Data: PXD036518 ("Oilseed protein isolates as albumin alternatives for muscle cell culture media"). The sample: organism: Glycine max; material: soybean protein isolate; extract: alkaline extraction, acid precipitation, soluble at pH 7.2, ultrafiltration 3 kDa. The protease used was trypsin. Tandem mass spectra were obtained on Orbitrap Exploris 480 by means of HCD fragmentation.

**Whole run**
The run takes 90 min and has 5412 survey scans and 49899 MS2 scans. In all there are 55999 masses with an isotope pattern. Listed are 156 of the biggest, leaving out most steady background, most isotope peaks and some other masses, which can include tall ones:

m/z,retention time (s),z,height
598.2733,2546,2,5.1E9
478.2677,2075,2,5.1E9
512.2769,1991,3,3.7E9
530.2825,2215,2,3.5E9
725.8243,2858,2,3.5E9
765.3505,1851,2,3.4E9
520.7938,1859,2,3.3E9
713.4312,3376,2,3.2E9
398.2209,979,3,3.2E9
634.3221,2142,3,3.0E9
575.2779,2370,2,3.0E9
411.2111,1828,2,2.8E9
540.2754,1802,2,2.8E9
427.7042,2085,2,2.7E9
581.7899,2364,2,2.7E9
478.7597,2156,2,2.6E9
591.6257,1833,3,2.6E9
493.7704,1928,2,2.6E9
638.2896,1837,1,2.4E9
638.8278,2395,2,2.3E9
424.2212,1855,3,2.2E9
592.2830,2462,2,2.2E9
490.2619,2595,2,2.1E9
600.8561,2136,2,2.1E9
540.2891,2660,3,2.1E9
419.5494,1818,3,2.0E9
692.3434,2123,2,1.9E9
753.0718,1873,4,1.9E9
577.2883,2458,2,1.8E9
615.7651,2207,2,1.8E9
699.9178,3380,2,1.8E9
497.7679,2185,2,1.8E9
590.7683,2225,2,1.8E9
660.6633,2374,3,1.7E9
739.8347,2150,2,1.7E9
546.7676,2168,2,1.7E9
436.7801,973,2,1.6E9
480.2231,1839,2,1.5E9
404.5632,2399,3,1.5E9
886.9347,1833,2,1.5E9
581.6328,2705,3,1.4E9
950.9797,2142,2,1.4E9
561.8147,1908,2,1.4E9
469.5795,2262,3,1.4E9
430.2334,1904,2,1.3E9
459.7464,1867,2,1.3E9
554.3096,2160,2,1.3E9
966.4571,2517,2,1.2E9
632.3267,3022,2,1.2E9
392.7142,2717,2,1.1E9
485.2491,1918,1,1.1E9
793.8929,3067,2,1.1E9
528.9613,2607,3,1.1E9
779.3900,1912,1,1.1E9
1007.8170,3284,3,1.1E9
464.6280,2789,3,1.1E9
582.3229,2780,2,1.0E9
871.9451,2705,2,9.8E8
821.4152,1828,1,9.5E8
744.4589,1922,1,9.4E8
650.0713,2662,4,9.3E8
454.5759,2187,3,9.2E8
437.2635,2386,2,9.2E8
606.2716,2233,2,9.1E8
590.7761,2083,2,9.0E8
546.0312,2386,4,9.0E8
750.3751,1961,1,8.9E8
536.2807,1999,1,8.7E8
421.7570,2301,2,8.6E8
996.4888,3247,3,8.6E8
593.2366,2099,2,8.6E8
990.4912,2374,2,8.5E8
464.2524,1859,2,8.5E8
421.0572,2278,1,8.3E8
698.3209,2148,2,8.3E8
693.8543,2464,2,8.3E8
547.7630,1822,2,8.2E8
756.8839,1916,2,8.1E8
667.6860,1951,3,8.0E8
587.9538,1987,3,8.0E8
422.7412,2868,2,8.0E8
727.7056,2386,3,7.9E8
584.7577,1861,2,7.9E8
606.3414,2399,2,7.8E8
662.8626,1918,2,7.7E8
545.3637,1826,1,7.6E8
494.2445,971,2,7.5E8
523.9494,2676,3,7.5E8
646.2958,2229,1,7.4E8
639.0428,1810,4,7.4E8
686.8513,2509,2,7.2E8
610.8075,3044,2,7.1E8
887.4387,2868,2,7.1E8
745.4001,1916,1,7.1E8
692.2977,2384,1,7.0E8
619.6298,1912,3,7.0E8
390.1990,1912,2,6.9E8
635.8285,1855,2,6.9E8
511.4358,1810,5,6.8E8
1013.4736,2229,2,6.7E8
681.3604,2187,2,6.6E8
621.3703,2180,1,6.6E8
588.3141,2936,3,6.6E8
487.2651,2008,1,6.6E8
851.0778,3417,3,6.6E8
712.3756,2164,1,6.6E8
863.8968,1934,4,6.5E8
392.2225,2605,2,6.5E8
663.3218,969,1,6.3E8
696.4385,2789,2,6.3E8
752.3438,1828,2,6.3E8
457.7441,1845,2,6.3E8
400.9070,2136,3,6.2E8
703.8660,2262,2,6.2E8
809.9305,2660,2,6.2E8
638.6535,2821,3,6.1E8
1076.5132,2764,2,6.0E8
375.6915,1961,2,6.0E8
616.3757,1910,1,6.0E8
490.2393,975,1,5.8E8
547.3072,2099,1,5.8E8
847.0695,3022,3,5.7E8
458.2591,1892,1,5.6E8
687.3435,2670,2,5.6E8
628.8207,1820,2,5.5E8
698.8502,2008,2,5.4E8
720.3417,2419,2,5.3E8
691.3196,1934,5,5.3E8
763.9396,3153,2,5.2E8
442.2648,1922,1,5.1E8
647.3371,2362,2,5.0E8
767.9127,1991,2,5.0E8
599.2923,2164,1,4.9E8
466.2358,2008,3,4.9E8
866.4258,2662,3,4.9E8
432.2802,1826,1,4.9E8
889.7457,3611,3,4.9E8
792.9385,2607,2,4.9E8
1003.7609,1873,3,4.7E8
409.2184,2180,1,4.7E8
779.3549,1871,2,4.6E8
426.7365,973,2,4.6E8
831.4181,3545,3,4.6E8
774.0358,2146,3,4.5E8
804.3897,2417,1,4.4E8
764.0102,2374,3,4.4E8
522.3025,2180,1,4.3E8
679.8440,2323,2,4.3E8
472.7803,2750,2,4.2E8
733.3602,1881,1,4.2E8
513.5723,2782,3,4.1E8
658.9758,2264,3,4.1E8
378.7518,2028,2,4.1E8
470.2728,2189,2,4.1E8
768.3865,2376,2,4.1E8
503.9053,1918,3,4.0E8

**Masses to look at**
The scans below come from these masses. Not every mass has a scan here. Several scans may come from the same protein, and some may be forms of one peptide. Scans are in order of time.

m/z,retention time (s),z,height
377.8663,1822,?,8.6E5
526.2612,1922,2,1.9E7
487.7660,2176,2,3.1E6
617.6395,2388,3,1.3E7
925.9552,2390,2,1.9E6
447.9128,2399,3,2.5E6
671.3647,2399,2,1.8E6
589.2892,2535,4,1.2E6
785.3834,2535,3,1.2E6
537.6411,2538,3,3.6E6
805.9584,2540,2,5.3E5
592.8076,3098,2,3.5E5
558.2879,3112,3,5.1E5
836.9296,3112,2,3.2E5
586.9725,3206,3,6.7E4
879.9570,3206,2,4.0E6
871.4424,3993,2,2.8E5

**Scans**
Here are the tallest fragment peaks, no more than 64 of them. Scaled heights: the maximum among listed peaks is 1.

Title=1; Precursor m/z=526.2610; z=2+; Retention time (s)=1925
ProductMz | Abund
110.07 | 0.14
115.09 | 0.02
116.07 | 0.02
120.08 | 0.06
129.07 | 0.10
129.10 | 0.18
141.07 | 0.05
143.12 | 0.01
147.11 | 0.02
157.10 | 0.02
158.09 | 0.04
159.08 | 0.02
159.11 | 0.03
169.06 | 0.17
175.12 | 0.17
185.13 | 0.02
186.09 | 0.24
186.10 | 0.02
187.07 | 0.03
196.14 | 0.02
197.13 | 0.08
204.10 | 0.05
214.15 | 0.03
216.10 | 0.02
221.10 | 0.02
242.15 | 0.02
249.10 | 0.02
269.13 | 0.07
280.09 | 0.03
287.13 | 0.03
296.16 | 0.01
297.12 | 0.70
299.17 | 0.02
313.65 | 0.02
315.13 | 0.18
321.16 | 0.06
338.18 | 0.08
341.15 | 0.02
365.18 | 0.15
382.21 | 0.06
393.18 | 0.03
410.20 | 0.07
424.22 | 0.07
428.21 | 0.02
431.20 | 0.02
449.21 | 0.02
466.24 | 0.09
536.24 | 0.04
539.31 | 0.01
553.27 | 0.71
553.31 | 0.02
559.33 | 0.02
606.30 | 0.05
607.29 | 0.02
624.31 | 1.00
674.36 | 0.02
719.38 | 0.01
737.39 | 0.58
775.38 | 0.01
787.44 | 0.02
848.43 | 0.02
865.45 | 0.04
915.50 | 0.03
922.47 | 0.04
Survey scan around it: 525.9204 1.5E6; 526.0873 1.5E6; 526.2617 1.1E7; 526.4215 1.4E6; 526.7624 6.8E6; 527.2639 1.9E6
Best hit: EGQLASQYR
Reliability: 99%
Protein: Formate dehydrogenase, mitochondrial (LOC100797606, I1N5S0)
Assignments: 175.12 is y1 | 338.18 is y2 | 466.24 is y3 | 553.27 is y4 | 624.31 is y5 | 737.39 is y6 | 865.45 is y7 | 922.47 is y8 | 187.07 is b2 | 315.13 is b3 | 428.21 is b4 | 158.09 is y1-NH3 | 321.16 is y2-NH3 | 449.21 is y3-NH3 | 536.24 is y4-NH3 | 606.30 is y5-H2O | 607.29 is y5-NH3 | 719.38 is y6-H2O | 848.43 is y7-NH3 | 424.22 is y7-H2O++ | 169.06 is b2-H2O | 297.12 is b3-H2O | 410.20 is b4-H2O | 159.08 is a2 | 287.13 is a3 | 185.13 is int LA | 186.09 is int GQ | 214.15 is int QL-CO | 216.10 is int SQ | 242.15 is int QL | 299.17 is int GQL

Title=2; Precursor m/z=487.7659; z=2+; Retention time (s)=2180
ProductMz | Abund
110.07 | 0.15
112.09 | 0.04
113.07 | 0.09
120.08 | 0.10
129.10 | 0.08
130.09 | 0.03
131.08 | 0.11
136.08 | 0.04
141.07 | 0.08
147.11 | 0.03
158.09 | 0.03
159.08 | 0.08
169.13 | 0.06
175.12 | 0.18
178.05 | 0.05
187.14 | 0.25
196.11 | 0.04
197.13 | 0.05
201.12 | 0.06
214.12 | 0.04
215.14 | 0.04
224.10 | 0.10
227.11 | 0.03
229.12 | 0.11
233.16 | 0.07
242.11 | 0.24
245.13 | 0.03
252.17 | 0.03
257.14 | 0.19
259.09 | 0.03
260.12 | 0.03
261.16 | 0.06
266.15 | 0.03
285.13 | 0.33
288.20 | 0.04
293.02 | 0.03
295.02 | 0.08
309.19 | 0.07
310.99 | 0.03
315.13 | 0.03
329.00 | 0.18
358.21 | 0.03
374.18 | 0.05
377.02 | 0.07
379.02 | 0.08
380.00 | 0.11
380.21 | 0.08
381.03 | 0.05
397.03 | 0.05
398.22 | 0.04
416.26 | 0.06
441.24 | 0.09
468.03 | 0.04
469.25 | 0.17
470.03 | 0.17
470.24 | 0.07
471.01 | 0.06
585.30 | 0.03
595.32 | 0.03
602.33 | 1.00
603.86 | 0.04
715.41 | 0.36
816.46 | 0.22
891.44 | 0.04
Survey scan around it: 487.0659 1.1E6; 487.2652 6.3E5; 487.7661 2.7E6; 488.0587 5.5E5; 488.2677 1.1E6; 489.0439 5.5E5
Best hit: GTTIDAQLR
Reliability: 99%
Protein: Formate dehydrogenase, mitochondrial (LOC100797606, I1N5S0)
Assignments: 175.12 is y1 | 288.20 is y2 | 416.26 is y3 | 602.33 is y5 | 715.41 is y6 | 358.21 is y6++ | 816.46 is y7 | 159.08 is b2 | 260.12 is b3 | 158.09 is y1-NH3 | 585.30 is y5-NH3 | 141.07 is b2-H2O | 242.11 is b3-H2O | 131.08 is a2 | 315.13 is int DAQ | 112.09 is imm(R-NH3)

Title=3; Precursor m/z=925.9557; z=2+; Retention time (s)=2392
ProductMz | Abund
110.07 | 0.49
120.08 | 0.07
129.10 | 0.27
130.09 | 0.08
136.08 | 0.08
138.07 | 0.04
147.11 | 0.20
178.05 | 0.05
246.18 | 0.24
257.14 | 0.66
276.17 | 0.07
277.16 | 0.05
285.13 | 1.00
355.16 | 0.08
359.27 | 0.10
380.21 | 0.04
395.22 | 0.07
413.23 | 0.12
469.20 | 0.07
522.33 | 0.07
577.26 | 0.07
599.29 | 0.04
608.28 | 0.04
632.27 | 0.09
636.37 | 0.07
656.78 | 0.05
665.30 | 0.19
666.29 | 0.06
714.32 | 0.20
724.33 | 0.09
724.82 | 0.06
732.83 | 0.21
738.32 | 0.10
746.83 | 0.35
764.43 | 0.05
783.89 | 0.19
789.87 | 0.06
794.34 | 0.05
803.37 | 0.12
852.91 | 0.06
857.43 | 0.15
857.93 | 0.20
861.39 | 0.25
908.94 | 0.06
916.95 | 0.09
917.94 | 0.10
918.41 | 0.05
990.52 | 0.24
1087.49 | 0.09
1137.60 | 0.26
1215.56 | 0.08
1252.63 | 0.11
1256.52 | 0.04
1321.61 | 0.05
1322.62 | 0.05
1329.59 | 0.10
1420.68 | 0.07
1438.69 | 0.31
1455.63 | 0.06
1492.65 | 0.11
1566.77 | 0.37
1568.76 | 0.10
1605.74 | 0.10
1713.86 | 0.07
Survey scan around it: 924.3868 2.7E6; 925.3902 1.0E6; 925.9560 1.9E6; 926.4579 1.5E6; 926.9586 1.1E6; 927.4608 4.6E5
Best hit: HFKGEDFPEQNYIVK
Reliability: 99%
Protein: Formate dehydrogenase, mitochondrial (LOC100797606, I1N5S0)
Assignments: 147.11 is y1 | 246.18 is y2 | 359.27 is y3 | 522.33 is y4 | 636.37 is y5 | 764.43 is y6 | 990.52 is y8 | 1137.60 is y9 | 1252.63 is y10 | 1438.69 is y12 | 1566.77 is y13 | 783.89 is y13++ | 1713.86 is y14 | 857.43 is y14++ | 285.13 is b2 | 413.23 is b3 | 599.29 is b5 | 714.32 is b6 | 861.39 is b7 | 1087.49 is b9 | 1215.56 is b10 | 608.28 is b10++ | 1329.59 is b11 | 665.30 is b11++ | 1492.65 is b12 | 746.83 is b12++ | 1605.74 is b13 | 803.37 is b13++ | 852.91 is b14++ | 129.10 is y1-H2O | 130.09 is y1-NH3 | 1420.68 is y12-H2O | 395.22 is b3-H2O | 656.78 is b11-NH3++ | 738.32 is b12-NH3++ | 257.14 is a2 | 916.95 is parent-H2O++ | 276.17 is int FK | 277.16 is int YI | 355.16 is int PEQ | 469.20 is int PEQN | 632.27 is int PEQNY | 110.07 is imm(H) | 120.08 is imm(F) | 136.08 is imm(Y) | 857.93 is y14++ iso1

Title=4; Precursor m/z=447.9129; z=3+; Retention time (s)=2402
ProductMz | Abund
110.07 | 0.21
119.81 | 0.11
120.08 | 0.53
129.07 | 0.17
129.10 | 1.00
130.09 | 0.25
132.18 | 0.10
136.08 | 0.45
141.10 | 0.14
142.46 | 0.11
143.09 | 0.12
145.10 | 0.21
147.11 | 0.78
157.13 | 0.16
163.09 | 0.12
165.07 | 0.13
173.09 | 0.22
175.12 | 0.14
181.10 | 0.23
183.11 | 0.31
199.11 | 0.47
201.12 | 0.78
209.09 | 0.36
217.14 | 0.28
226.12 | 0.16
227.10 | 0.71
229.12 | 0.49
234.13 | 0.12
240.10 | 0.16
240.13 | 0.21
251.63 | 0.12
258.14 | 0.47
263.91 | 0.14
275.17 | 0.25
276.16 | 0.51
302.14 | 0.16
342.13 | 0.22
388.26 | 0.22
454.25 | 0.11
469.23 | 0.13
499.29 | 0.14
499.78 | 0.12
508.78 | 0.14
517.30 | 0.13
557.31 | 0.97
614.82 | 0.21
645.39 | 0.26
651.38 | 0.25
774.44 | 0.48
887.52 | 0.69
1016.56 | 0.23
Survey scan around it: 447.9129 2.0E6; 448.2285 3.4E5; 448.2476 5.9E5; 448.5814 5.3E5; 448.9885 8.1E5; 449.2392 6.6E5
Best hit: IDPELEKEIGAK
Reliability: 99%
Protein: Formate dehydrogenase, mitochondrial (LOC100797606, I1N5S0)
Assignments: 147.11 is y1 | 275.17 is y3 | 388.26 is y4 | 517.30 is y5 | 645.39 is y6 | 774.44 is y7 | 887.52 is y8 | 1016.56 is y9 | 508.78 is y9++ | 557.31 is y10++ | 614.82 is y11++ | 229.12 is b2 | 129.10 is y1-H2O | 130.09 is y1-NH3 | 258.14 is y3-NH3 | 499.29 is y5-H2O | 499.78 is y9-H2O++ | 469.23 is b8-NH3++ | 201.12 is a2 | 129.07 is int GA | 199.11 is int PE-CO | 209.09 is int PE-H2O | 227.10 is int PE | 342.13 is int DPE

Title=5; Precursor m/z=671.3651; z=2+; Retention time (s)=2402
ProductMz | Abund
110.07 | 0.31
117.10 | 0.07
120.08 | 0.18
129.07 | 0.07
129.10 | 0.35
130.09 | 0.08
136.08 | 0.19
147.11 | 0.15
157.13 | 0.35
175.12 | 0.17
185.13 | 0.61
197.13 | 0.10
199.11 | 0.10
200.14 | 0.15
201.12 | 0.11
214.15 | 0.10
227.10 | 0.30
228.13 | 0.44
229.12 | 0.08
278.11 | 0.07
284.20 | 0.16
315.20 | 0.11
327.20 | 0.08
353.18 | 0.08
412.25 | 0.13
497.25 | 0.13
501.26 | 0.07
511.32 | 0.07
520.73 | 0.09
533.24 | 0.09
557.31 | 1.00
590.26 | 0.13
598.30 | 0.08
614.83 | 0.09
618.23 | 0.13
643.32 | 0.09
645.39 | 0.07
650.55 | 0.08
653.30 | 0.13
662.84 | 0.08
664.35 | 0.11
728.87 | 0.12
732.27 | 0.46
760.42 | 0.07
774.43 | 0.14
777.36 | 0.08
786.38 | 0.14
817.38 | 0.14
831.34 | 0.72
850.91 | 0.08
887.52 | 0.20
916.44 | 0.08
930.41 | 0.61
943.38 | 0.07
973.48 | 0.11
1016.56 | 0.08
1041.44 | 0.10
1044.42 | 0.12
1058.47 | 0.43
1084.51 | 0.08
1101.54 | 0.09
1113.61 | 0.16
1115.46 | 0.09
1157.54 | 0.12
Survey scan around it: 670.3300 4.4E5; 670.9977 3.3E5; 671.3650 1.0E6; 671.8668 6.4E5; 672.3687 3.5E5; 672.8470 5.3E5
The same neutral mass as scan 4, at another charge and at about the same time. Shared peaks include scan 4's b2, y1, y6, y7, y8, y9, y10++ and y11++.
Best hit: IDPELEKEIGAK
Reliability: 99%
Protein: Formate dehydrogenase, mitochondrial (LOC100797606, I1N5S0)
Assignments: 147.11 is y1 | 645.39 is y6 | 774.43 is y7 | 887.52 is y8 | 1016.56 is y9 | 1113.61 is y10 | 557.31 is y10++ | 614.83 is y11++ | 229.12 is b2 | 129.10 is y1-H2O | 130.09 is y1-NH3 | 200.14 is y2-H2O | 201.12 is a2

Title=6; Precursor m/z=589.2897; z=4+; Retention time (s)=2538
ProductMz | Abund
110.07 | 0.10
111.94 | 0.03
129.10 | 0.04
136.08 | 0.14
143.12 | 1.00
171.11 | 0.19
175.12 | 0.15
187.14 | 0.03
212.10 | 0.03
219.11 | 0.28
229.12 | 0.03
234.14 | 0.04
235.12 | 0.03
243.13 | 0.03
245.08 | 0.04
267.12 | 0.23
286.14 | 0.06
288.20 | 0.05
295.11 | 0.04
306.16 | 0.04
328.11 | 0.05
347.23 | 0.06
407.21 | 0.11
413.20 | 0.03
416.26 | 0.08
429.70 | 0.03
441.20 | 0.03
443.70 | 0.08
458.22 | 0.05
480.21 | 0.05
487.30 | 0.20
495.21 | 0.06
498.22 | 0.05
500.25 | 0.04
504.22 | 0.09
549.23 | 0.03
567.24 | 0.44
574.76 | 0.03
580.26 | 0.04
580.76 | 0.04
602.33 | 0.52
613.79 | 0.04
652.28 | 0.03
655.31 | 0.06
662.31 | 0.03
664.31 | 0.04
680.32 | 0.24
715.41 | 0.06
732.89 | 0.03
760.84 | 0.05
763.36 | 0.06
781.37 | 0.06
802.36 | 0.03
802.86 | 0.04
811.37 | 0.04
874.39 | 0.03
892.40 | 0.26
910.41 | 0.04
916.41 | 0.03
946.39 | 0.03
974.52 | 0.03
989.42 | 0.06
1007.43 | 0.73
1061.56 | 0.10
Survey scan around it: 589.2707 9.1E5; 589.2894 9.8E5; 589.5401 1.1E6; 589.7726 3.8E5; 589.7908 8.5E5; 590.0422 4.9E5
Against scan 2, the neutral mass is about 1379.61 Da heavier. Recurring here: scan 2's y1, y2, y3, y5 and y6.
Best hit: YMPNHAMTPHISGTTIDAQLR
Reliability: 99%
Protein: Formate dehydrogenase, mitochondrial (LOC100797606, I1N5S0)
Assignments: 175.12 is y1 | 288.20 is y2 | 416.26 is y3 | 487.30 is y4 | 602.33 is y5 | 715.41 is y6 | 974.52 is y9 | 1061.56 is y10 | 295.11 is b2 | 946.39 is b8 | 760.84 is b14-H2O++ | 811.37 is b15-H2O++ | 267.12 is a2 | 652.28 is int PNHAMT | 110.07 is imm(H) | 136.08 is imm(Y)

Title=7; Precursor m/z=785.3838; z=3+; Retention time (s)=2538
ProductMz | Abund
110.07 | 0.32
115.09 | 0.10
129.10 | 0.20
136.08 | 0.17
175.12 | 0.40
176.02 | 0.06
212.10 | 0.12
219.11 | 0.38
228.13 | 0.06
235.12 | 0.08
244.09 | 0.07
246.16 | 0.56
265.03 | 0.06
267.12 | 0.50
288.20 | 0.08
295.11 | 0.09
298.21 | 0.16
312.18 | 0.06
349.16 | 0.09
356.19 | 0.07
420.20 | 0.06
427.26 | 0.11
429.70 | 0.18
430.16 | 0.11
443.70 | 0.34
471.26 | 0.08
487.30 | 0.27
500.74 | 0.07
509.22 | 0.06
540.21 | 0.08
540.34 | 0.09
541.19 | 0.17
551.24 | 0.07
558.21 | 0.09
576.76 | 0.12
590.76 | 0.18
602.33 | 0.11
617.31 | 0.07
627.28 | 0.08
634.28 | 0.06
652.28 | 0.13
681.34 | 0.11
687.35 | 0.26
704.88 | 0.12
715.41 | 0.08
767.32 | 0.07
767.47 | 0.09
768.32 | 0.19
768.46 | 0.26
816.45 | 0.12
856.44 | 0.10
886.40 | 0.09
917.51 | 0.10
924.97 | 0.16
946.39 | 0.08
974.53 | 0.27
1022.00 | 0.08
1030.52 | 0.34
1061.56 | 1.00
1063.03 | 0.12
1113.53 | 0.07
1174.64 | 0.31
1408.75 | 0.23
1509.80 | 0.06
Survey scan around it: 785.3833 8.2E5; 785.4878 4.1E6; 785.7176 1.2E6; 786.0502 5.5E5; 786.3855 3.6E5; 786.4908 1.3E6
Same neutral mass as scan 6, at another charge and at about the same time. The peaks in common include scan 6's b8, y1, y2, y4, y5, y6, y9 and y10.
Best hit: YMPNHAMTPHISGTTIDAQLR
Reliability: 99%
Protein: Formate dehydrogenase, mitochondrial (LOC100797606, I1N5S0)
Assignments: 175.12 is y1 | 288.20 is y2 | 487.30 is y4 | 602.33 is y5 | 715.41 is y6 | 816.45 is y7 | 917.51 is y8 | 974.53 is y9 | 1061.56 is y10 | 1174.64 is y11 | 1408.75 is y13 | 704.88 is y13++ | 1509.80 is y14 | 856.44 is y16++ | 924.97 is y17++ | 1030.52 is y19++ | 687.35 is y19+++ | 295.11 is b2 | 946.39 is b8 | 590.76 is b10++ | 1022.00 is y19-NH3++ | 267.12 is a2 | 212.10 is int PN | 235.12 is int PH | 349.16 is int PNH | 420.20 is int PNHA | 551.24 is int PNHAM | 652.28 is int PNHAMT | 110.07 is imm(H) | 136.08 is imm(Y)

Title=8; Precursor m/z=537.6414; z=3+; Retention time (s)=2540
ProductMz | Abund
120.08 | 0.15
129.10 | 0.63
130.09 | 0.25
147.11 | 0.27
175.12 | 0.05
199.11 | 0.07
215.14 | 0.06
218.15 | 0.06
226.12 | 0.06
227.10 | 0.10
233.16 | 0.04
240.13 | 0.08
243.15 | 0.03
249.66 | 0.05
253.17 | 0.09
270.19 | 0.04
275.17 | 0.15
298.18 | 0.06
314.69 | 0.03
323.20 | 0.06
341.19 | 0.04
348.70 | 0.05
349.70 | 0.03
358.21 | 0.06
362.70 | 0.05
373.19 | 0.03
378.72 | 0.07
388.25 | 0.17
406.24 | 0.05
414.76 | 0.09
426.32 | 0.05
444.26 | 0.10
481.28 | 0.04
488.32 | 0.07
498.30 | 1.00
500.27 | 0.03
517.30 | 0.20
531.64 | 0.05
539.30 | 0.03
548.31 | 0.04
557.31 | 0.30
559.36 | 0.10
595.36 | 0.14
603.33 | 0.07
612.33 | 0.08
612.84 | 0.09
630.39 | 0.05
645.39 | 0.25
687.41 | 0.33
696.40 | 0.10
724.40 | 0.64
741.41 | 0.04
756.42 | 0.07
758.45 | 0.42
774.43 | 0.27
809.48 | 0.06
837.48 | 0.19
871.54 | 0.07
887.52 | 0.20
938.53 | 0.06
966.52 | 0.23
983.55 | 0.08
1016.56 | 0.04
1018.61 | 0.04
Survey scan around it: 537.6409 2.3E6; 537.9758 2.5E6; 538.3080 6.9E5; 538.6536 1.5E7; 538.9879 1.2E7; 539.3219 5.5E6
Compared with scan 4, the neutral mass is about 269.19 Da heavier. The peaks in common include that scan's y3, y4, y5, y6, y7, y8, y9 and y10++. Shifted by that mass: that scan's b2 to 498.30 (b4 here).
Best hit: LRIDPELEKEIGAK
Reliability: 99%
Protein: Formate dehydrogenase, mitochondrial (LOC100797606, I1N5S0)
Assignments: 147.11 is y1 | 218.15 is y2 | 275.17 is y3 | 388.25 is y4 | 517.30 is y5 | 645.39 is y6 | 323.20 is y6++ | 774.43 is y7 | 887.52 is y8 | 444.26 is y8++ | 1016.56 is y9 | 557.31 is y10++ | 270.19 is b2 | 498.30 is b4 | 249.66 is b4++ | 595.36 is b5 | 298.18 is b5++ | 724.40 is b6 | 362.70 is b6++ | 837.48 is b7 | 966.52 is b8 | 612.33 is b10++ | 129.10 is y1-H2O | 130.09 is y1-NH3 | 500.27 is y5-NH3 | 314.69 is y6-NH3++ | 756.42 is y7-H2O | 378.72 is y7-H2O++ | 548.31 is y10-H2O++ | 253.17 is b2-NH3 | 481.28 is b4-NH3 | 539.30 is b9-NH3++ | 603.33 is b10-H2O++ | 696.40 is a6 | 809.48 is a7 | 938.53 is a8 | 531.64 is parent-H2O+++ | 199.11 is int PE-CO | 227.10 is int PE | 612.84 is b10++ iso1

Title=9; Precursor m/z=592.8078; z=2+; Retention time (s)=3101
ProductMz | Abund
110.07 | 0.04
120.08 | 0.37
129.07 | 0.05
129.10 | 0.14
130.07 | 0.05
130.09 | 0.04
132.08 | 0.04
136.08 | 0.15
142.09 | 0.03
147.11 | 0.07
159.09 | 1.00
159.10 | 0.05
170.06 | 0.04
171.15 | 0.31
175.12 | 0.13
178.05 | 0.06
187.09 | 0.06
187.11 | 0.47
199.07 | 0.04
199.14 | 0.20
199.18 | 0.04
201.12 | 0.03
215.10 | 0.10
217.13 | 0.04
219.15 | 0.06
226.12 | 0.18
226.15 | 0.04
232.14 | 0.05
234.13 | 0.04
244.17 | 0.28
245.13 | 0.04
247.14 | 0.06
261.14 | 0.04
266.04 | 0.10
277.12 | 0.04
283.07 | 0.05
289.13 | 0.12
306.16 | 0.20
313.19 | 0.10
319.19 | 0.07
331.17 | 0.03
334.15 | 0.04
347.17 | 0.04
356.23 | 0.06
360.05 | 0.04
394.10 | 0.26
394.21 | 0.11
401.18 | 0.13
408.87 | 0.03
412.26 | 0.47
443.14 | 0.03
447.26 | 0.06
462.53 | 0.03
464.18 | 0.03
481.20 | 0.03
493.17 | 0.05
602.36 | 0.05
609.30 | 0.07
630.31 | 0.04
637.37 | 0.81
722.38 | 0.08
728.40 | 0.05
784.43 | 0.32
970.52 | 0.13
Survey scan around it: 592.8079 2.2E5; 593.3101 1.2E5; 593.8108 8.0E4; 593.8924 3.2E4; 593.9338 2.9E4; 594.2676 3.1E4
Best hit: DVWFPQPAPK
Reliability: 99%
Protein: Formate dehydrogenase, mitochondrial (LOC100797606, I1N5S0)
Assignments: 147.11 is y1 | 244.17 is y2 | 412.26 is y4 | 637.37 is y6 | 319.19 is y6++ | 784.43 is y7 | 970.52 is y8 | 215.10 is b2 | 401.18 is b3 | 129.10 is y1-H2O | 130.09 is y1-NH3 | 226.15 is y2-H2O | 187.11 is a2 | 217.13 is int FP-CO | 226.12 is int PQ | 245.13 is int FP | 306.16 is int WF-CO | 334.15 is int WF | 394.21 is int PQPA | 120.08 is imm(F) | 159.09 is imm(W)

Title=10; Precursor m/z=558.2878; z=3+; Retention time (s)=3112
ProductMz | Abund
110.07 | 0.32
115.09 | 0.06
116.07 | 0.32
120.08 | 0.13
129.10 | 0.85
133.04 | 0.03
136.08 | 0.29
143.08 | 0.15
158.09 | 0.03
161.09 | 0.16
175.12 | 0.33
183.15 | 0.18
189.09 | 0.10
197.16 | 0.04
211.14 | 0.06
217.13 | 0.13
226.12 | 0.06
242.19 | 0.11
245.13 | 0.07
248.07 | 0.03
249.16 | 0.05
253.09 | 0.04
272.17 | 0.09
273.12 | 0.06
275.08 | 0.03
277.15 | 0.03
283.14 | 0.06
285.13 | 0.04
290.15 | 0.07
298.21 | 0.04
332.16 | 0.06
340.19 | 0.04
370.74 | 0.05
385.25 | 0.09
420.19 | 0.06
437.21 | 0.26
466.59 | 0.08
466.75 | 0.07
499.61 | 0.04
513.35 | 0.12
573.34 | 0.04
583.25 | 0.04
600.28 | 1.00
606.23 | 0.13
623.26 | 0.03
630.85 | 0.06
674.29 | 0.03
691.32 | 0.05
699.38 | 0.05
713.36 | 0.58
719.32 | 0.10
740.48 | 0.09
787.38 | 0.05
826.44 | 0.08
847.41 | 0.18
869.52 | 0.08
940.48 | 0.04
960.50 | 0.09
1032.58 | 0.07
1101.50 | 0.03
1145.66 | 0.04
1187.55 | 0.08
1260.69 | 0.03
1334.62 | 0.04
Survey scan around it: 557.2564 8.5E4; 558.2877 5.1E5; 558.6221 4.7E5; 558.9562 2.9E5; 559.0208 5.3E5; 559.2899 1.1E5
Best hit: LKPFSC(cam)NLLYFDR
Reliability: 99%
Protein: Formate dehydrogenase, mitochondrial (LOC100797606, I1N5S0)
Assignments: 175.12 is y1 | 290.15 is y2 | 437.21 is y3 | 600.28 is y4 | 713.36 is y5 | 826.44 is y6 | 940.48 is y7 | 1187.55 is y9 | 1334.62 is y10 | 242.19 is b2 | 573.34 is b5 | 847.41 is b7 | 960.50 is b8 | 158.09 is y1-NH3 | 273.12 is y2-NH3 | 420.19 is y3-NH3 | 583.25 is y4-NH3 | 217.13 is int PF-CO | 245.13 is int PF | 248.07 is int SC(cam) | 249.16 is int LY-CO | 275.08 is int C(cam)N | 277.15 is int LY | 332.16 is int PFS | 606.23 is int PFSC(cam)N | 719.32 is int PFSC(cam)NL | 120.08 is imm(F) | 133.04 is imm(C(cam)) | 136.08 is imm(Y)

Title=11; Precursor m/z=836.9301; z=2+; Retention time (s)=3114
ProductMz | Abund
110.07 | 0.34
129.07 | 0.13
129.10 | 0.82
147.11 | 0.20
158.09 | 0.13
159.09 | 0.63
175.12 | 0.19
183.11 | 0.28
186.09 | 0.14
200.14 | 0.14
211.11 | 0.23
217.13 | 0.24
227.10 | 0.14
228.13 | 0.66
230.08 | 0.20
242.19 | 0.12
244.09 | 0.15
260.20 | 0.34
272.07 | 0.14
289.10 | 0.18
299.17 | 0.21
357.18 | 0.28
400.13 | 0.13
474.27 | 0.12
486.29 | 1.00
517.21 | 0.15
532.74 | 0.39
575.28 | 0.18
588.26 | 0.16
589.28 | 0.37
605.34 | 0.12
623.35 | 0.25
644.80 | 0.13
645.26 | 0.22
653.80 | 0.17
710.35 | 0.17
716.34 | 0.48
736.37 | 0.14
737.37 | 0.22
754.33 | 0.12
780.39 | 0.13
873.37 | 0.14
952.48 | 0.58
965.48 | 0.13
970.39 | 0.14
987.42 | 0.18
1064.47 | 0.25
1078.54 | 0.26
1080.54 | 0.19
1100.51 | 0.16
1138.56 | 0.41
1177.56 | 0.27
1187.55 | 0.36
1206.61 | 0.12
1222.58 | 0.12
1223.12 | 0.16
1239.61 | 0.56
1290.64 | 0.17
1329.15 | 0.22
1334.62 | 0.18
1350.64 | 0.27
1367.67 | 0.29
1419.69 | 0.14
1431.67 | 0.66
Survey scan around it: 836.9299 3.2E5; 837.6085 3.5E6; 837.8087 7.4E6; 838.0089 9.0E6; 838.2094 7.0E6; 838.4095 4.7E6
The same neutral mass as scan 10, in a different charge state and at about the same time. Shared peaks include scan 10's b2, y1, y9 and y10.
Best hit: LKPFSC(cam)NLLYFDR
Reliability: 90%
Protein: Formate dehydrogenase, mitochondrial (LOC100797606, I1N5S0)
Assignments: 175.12 is y1 | 1100.51 is y8 | 1187.55 is y9 | 1334.62 is y10 | 1431.67 is y11 | 716.34 is y11++ | 780.39 is y12++ | 242.19 is b2 | 158.09 is y1-NH3

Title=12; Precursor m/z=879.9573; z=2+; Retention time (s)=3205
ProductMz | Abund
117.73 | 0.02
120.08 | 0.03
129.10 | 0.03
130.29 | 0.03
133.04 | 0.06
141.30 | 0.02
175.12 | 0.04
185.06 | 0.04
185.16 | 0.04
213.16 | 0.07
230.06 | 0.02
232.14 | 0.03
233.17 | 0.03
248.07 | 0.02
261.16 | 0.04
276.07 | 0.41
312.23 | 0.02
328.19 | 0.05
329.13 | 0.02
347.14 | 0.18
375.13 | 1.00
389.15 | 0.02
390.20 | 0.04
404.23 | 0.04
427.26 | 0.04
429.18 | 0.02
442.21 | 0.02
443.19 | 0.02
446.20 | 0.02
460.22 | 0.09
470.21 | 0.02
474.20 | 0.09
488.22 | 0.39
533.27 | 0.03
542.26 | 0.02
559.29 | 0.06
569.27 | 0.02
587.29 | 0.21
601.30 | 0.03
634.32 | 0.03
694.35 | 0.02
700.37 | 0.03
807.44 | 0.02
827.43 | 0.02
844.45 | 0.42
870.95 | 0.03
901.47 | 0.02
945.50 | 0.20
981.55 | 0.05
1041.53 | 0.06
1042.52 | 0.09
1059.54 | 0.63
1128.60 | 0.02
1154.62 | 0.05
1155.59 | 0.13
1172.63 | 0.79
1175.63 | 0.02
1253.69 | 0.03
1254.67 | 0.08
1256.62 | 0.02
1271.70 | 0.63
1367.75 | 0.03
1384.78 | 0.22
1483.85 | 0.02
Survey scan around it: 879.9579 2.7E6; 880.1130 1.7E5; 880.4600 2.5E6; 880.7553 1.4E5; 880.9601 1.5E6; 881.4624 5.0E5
Best hit: C(cam)DVIVINTPLTEQTR
Reliability: 99%
Protein: Formate dehydrogenase, mitochondrial (LOC100797606, I1N5S0)
Assignments: 175.12 is y1 | 404.23 is y3 | 533.27 is y4 | 634.32 is y5 | 844.45 is y7 | 945.50 is y8 | 1059.54 is y9 | 1172.63 is y10 | 1271.70 is y11 | 1384.78 is y12 | 1483.85 is y13 | 276.07 is b2 | 375.13 is b3 | 488.22 is b4 | 587.29 is b5 | 700.37 is b6 | 827.43 is y7-NH3 | 1041.53 is y9-H2O | 1042.52 is y9-NH3 | 1154.62 is y10-H2O | 1253.69 is y11-H2O | 1254.67 is y11-NH3 | 1367.75 is y12-NH3 | 470.21 is b4-H2O | 569.27 is b5-H2O | 133.04 is a1 | 248.07 is a2 | 347.14 is a3 | 460.22 is a4 | 559.29 is a5 | 870.95 is parent-H2O++ | 185.16 is int VI-CO | 213.16 is int VI | 312.23 is int VIV | 328.19 is int DVI | 427.26 is int DVIV

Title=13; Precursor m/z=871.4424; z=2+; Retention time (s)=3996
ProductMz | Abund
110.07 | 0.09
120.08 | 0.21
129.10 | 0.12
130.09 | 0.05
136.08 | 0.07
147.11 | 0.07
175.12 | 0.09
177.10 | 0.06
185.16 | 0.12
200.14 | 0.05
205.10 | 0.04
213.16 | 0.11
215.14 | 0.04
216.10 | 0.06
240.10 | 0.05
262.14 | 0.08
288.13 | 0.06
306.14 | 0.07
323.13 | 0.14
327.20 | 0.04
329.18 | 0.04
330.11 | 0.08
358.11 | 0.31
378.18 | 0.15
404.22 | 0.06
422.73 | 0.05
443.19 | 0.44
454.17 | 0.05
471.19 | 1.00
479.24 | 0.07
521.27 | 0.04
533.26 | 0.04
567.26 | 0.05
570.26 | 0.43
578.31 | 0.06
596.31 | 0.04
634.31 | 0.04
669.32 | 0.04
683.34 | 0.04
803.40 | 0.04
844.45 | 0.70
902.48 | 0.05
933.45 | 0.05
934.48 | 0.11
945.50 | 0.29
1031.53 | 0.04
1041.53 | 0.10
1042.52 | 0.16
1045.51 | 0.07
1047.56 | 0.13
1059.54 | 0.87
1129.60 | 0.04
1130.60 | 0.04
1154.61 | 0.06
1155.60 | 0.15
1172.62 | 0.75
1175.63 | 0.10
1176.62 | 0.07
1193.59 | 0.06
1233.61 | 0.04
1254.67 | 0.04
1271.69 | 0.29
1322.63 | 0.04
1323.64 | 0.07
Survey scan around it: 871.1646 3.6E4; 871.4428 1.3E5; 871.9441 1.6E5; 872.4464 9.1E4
Compared with scan 12, this peptide measures about 17.03 Da lighter. The peaks in common include that scan's y3, y4, y5, y7, y8, y9, y10 and y11. Shifted by that mass: scan 12's b3 to 358.11, b4 to 471.19, b5 to 570.26, b6 to 683.34.
Best hit: C(pyrocam)DVIVINTPLTEQTR
Reliability: 70%
Not ruled out: something unlisted (30%)
Protein: Formate dehydrogenase, mitochondrial (LOC100797606, I1N5S0), if the peptide is right
Assignments: 175.12 is y1 | 404.22 is y3 | 533.26 is y4 | 634.31 is y5 | 844.45 is y7 | 422.73 is y7++ | 945.50 is y8 | 1059.54 is y9 | 1172.62 is y10 | 1271.69 is y11 | 358.11 is b3 | 471.19 is b4 | 570.26 is b5 | 683.34 is b6 | 1041.53 is y9-H2O | 1042.52 is y9-NH3 | 521.27 is y9-H2O++ | 1154.61 is y10-H2O | 1155.60 is y10-NH3 | 1254.67 is y11-NH3 | 330.11 is a3 | 443.19 is a4 | 185.16 is int VI-CO | 213.16 is int VI | 215.14 is int LT | 216.10 is int NT | 327.20 is int VIN | 329.18 is int INT

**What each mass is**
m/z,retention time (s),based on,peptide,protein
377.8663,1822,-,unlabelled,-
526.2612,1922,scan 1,EGQLASQYR,"Formate dehydrogenase, mitochondrial (I1N5S0)"
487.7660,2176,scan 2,GTTIDAQLR,"Formate dehydrogenase, mitochondrial (I1N5S0)"
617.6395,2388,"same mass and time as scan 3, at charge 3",HFKGEDFPEQNYIVK,"Formate dehydrogenase, mitochondrial (I1N5S0)"
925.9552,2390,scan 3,HFKGEDFPEQNYIVK,"Formate dehydrogenase, mitochondrial (I1N5S0)"
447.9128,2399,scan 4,IDPELEKEIGAK,"Formate dehydrogenase, mitochondrial (I1N5S0)"
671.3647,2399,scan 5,IDPELEKEIGAK,"Formate dehydrogenase, mitochondrial (I1N5S0)"
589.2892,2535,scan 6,YMPNHAMTPHISGTTIDAQLR,"Formate dehydrogenase, mitochondrial (I1N5S0)"
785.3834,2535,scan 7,YMPNHAMTPHISGTTIDAQLR,"Formate dehydrogenase, mitochondrial (I1N5S0)"
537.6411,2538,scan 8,LRIDPELEKEIGAK,"Formate dehydrogenase, mitochondrial (I1N5S0)"
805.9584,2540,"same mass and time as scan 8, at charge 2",LRIDPELEKEIGAK,"Formate dehydrogenase, mitochondrial (I1N5S0)"
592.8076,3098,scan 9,DVWFPQPAPK,"Formate dehydrogenase, mitochondrial (I1N5S0)"
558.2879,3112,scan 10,LKPFSC(cam)NLLYFDR,"Formate dehydrogenase, mitochondrial (I1N5S0)"
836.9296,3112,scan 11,LKPFSC(cam)NLLYFDR,"Formate dehydrogenase, mitochondrial (I1N5S0)"
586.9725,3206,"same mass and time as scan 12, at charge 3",C(cam)DVIVINTPLTEQTR,"Formate dehydrogenase, mitochondrial (I1N5S0)"
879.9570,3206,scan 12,C(cam)DVIVINTPLTEQTR,"Formate dehydrogenase, mitochondrial (I1N5S0)"
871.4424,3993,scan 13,C(pyrocam)DVIVINTPLTEQTR (uncertain),"Formate dehydrogenase, mitochondrial (I1N5S0), if the peptide is right"

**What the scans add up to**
- Scans 1, 2, 3, 4, 5, 6, 7, 8, 9, 10, 11 and 12: 9 peptides of Formate dehydrogenase, mitochondrial (LOC100797606, I1N5S0). These scans cover residues 221-247, 259-273, 319-328, 334-354 and 366-389 of its 389 residues. Scan 13 may belong here too.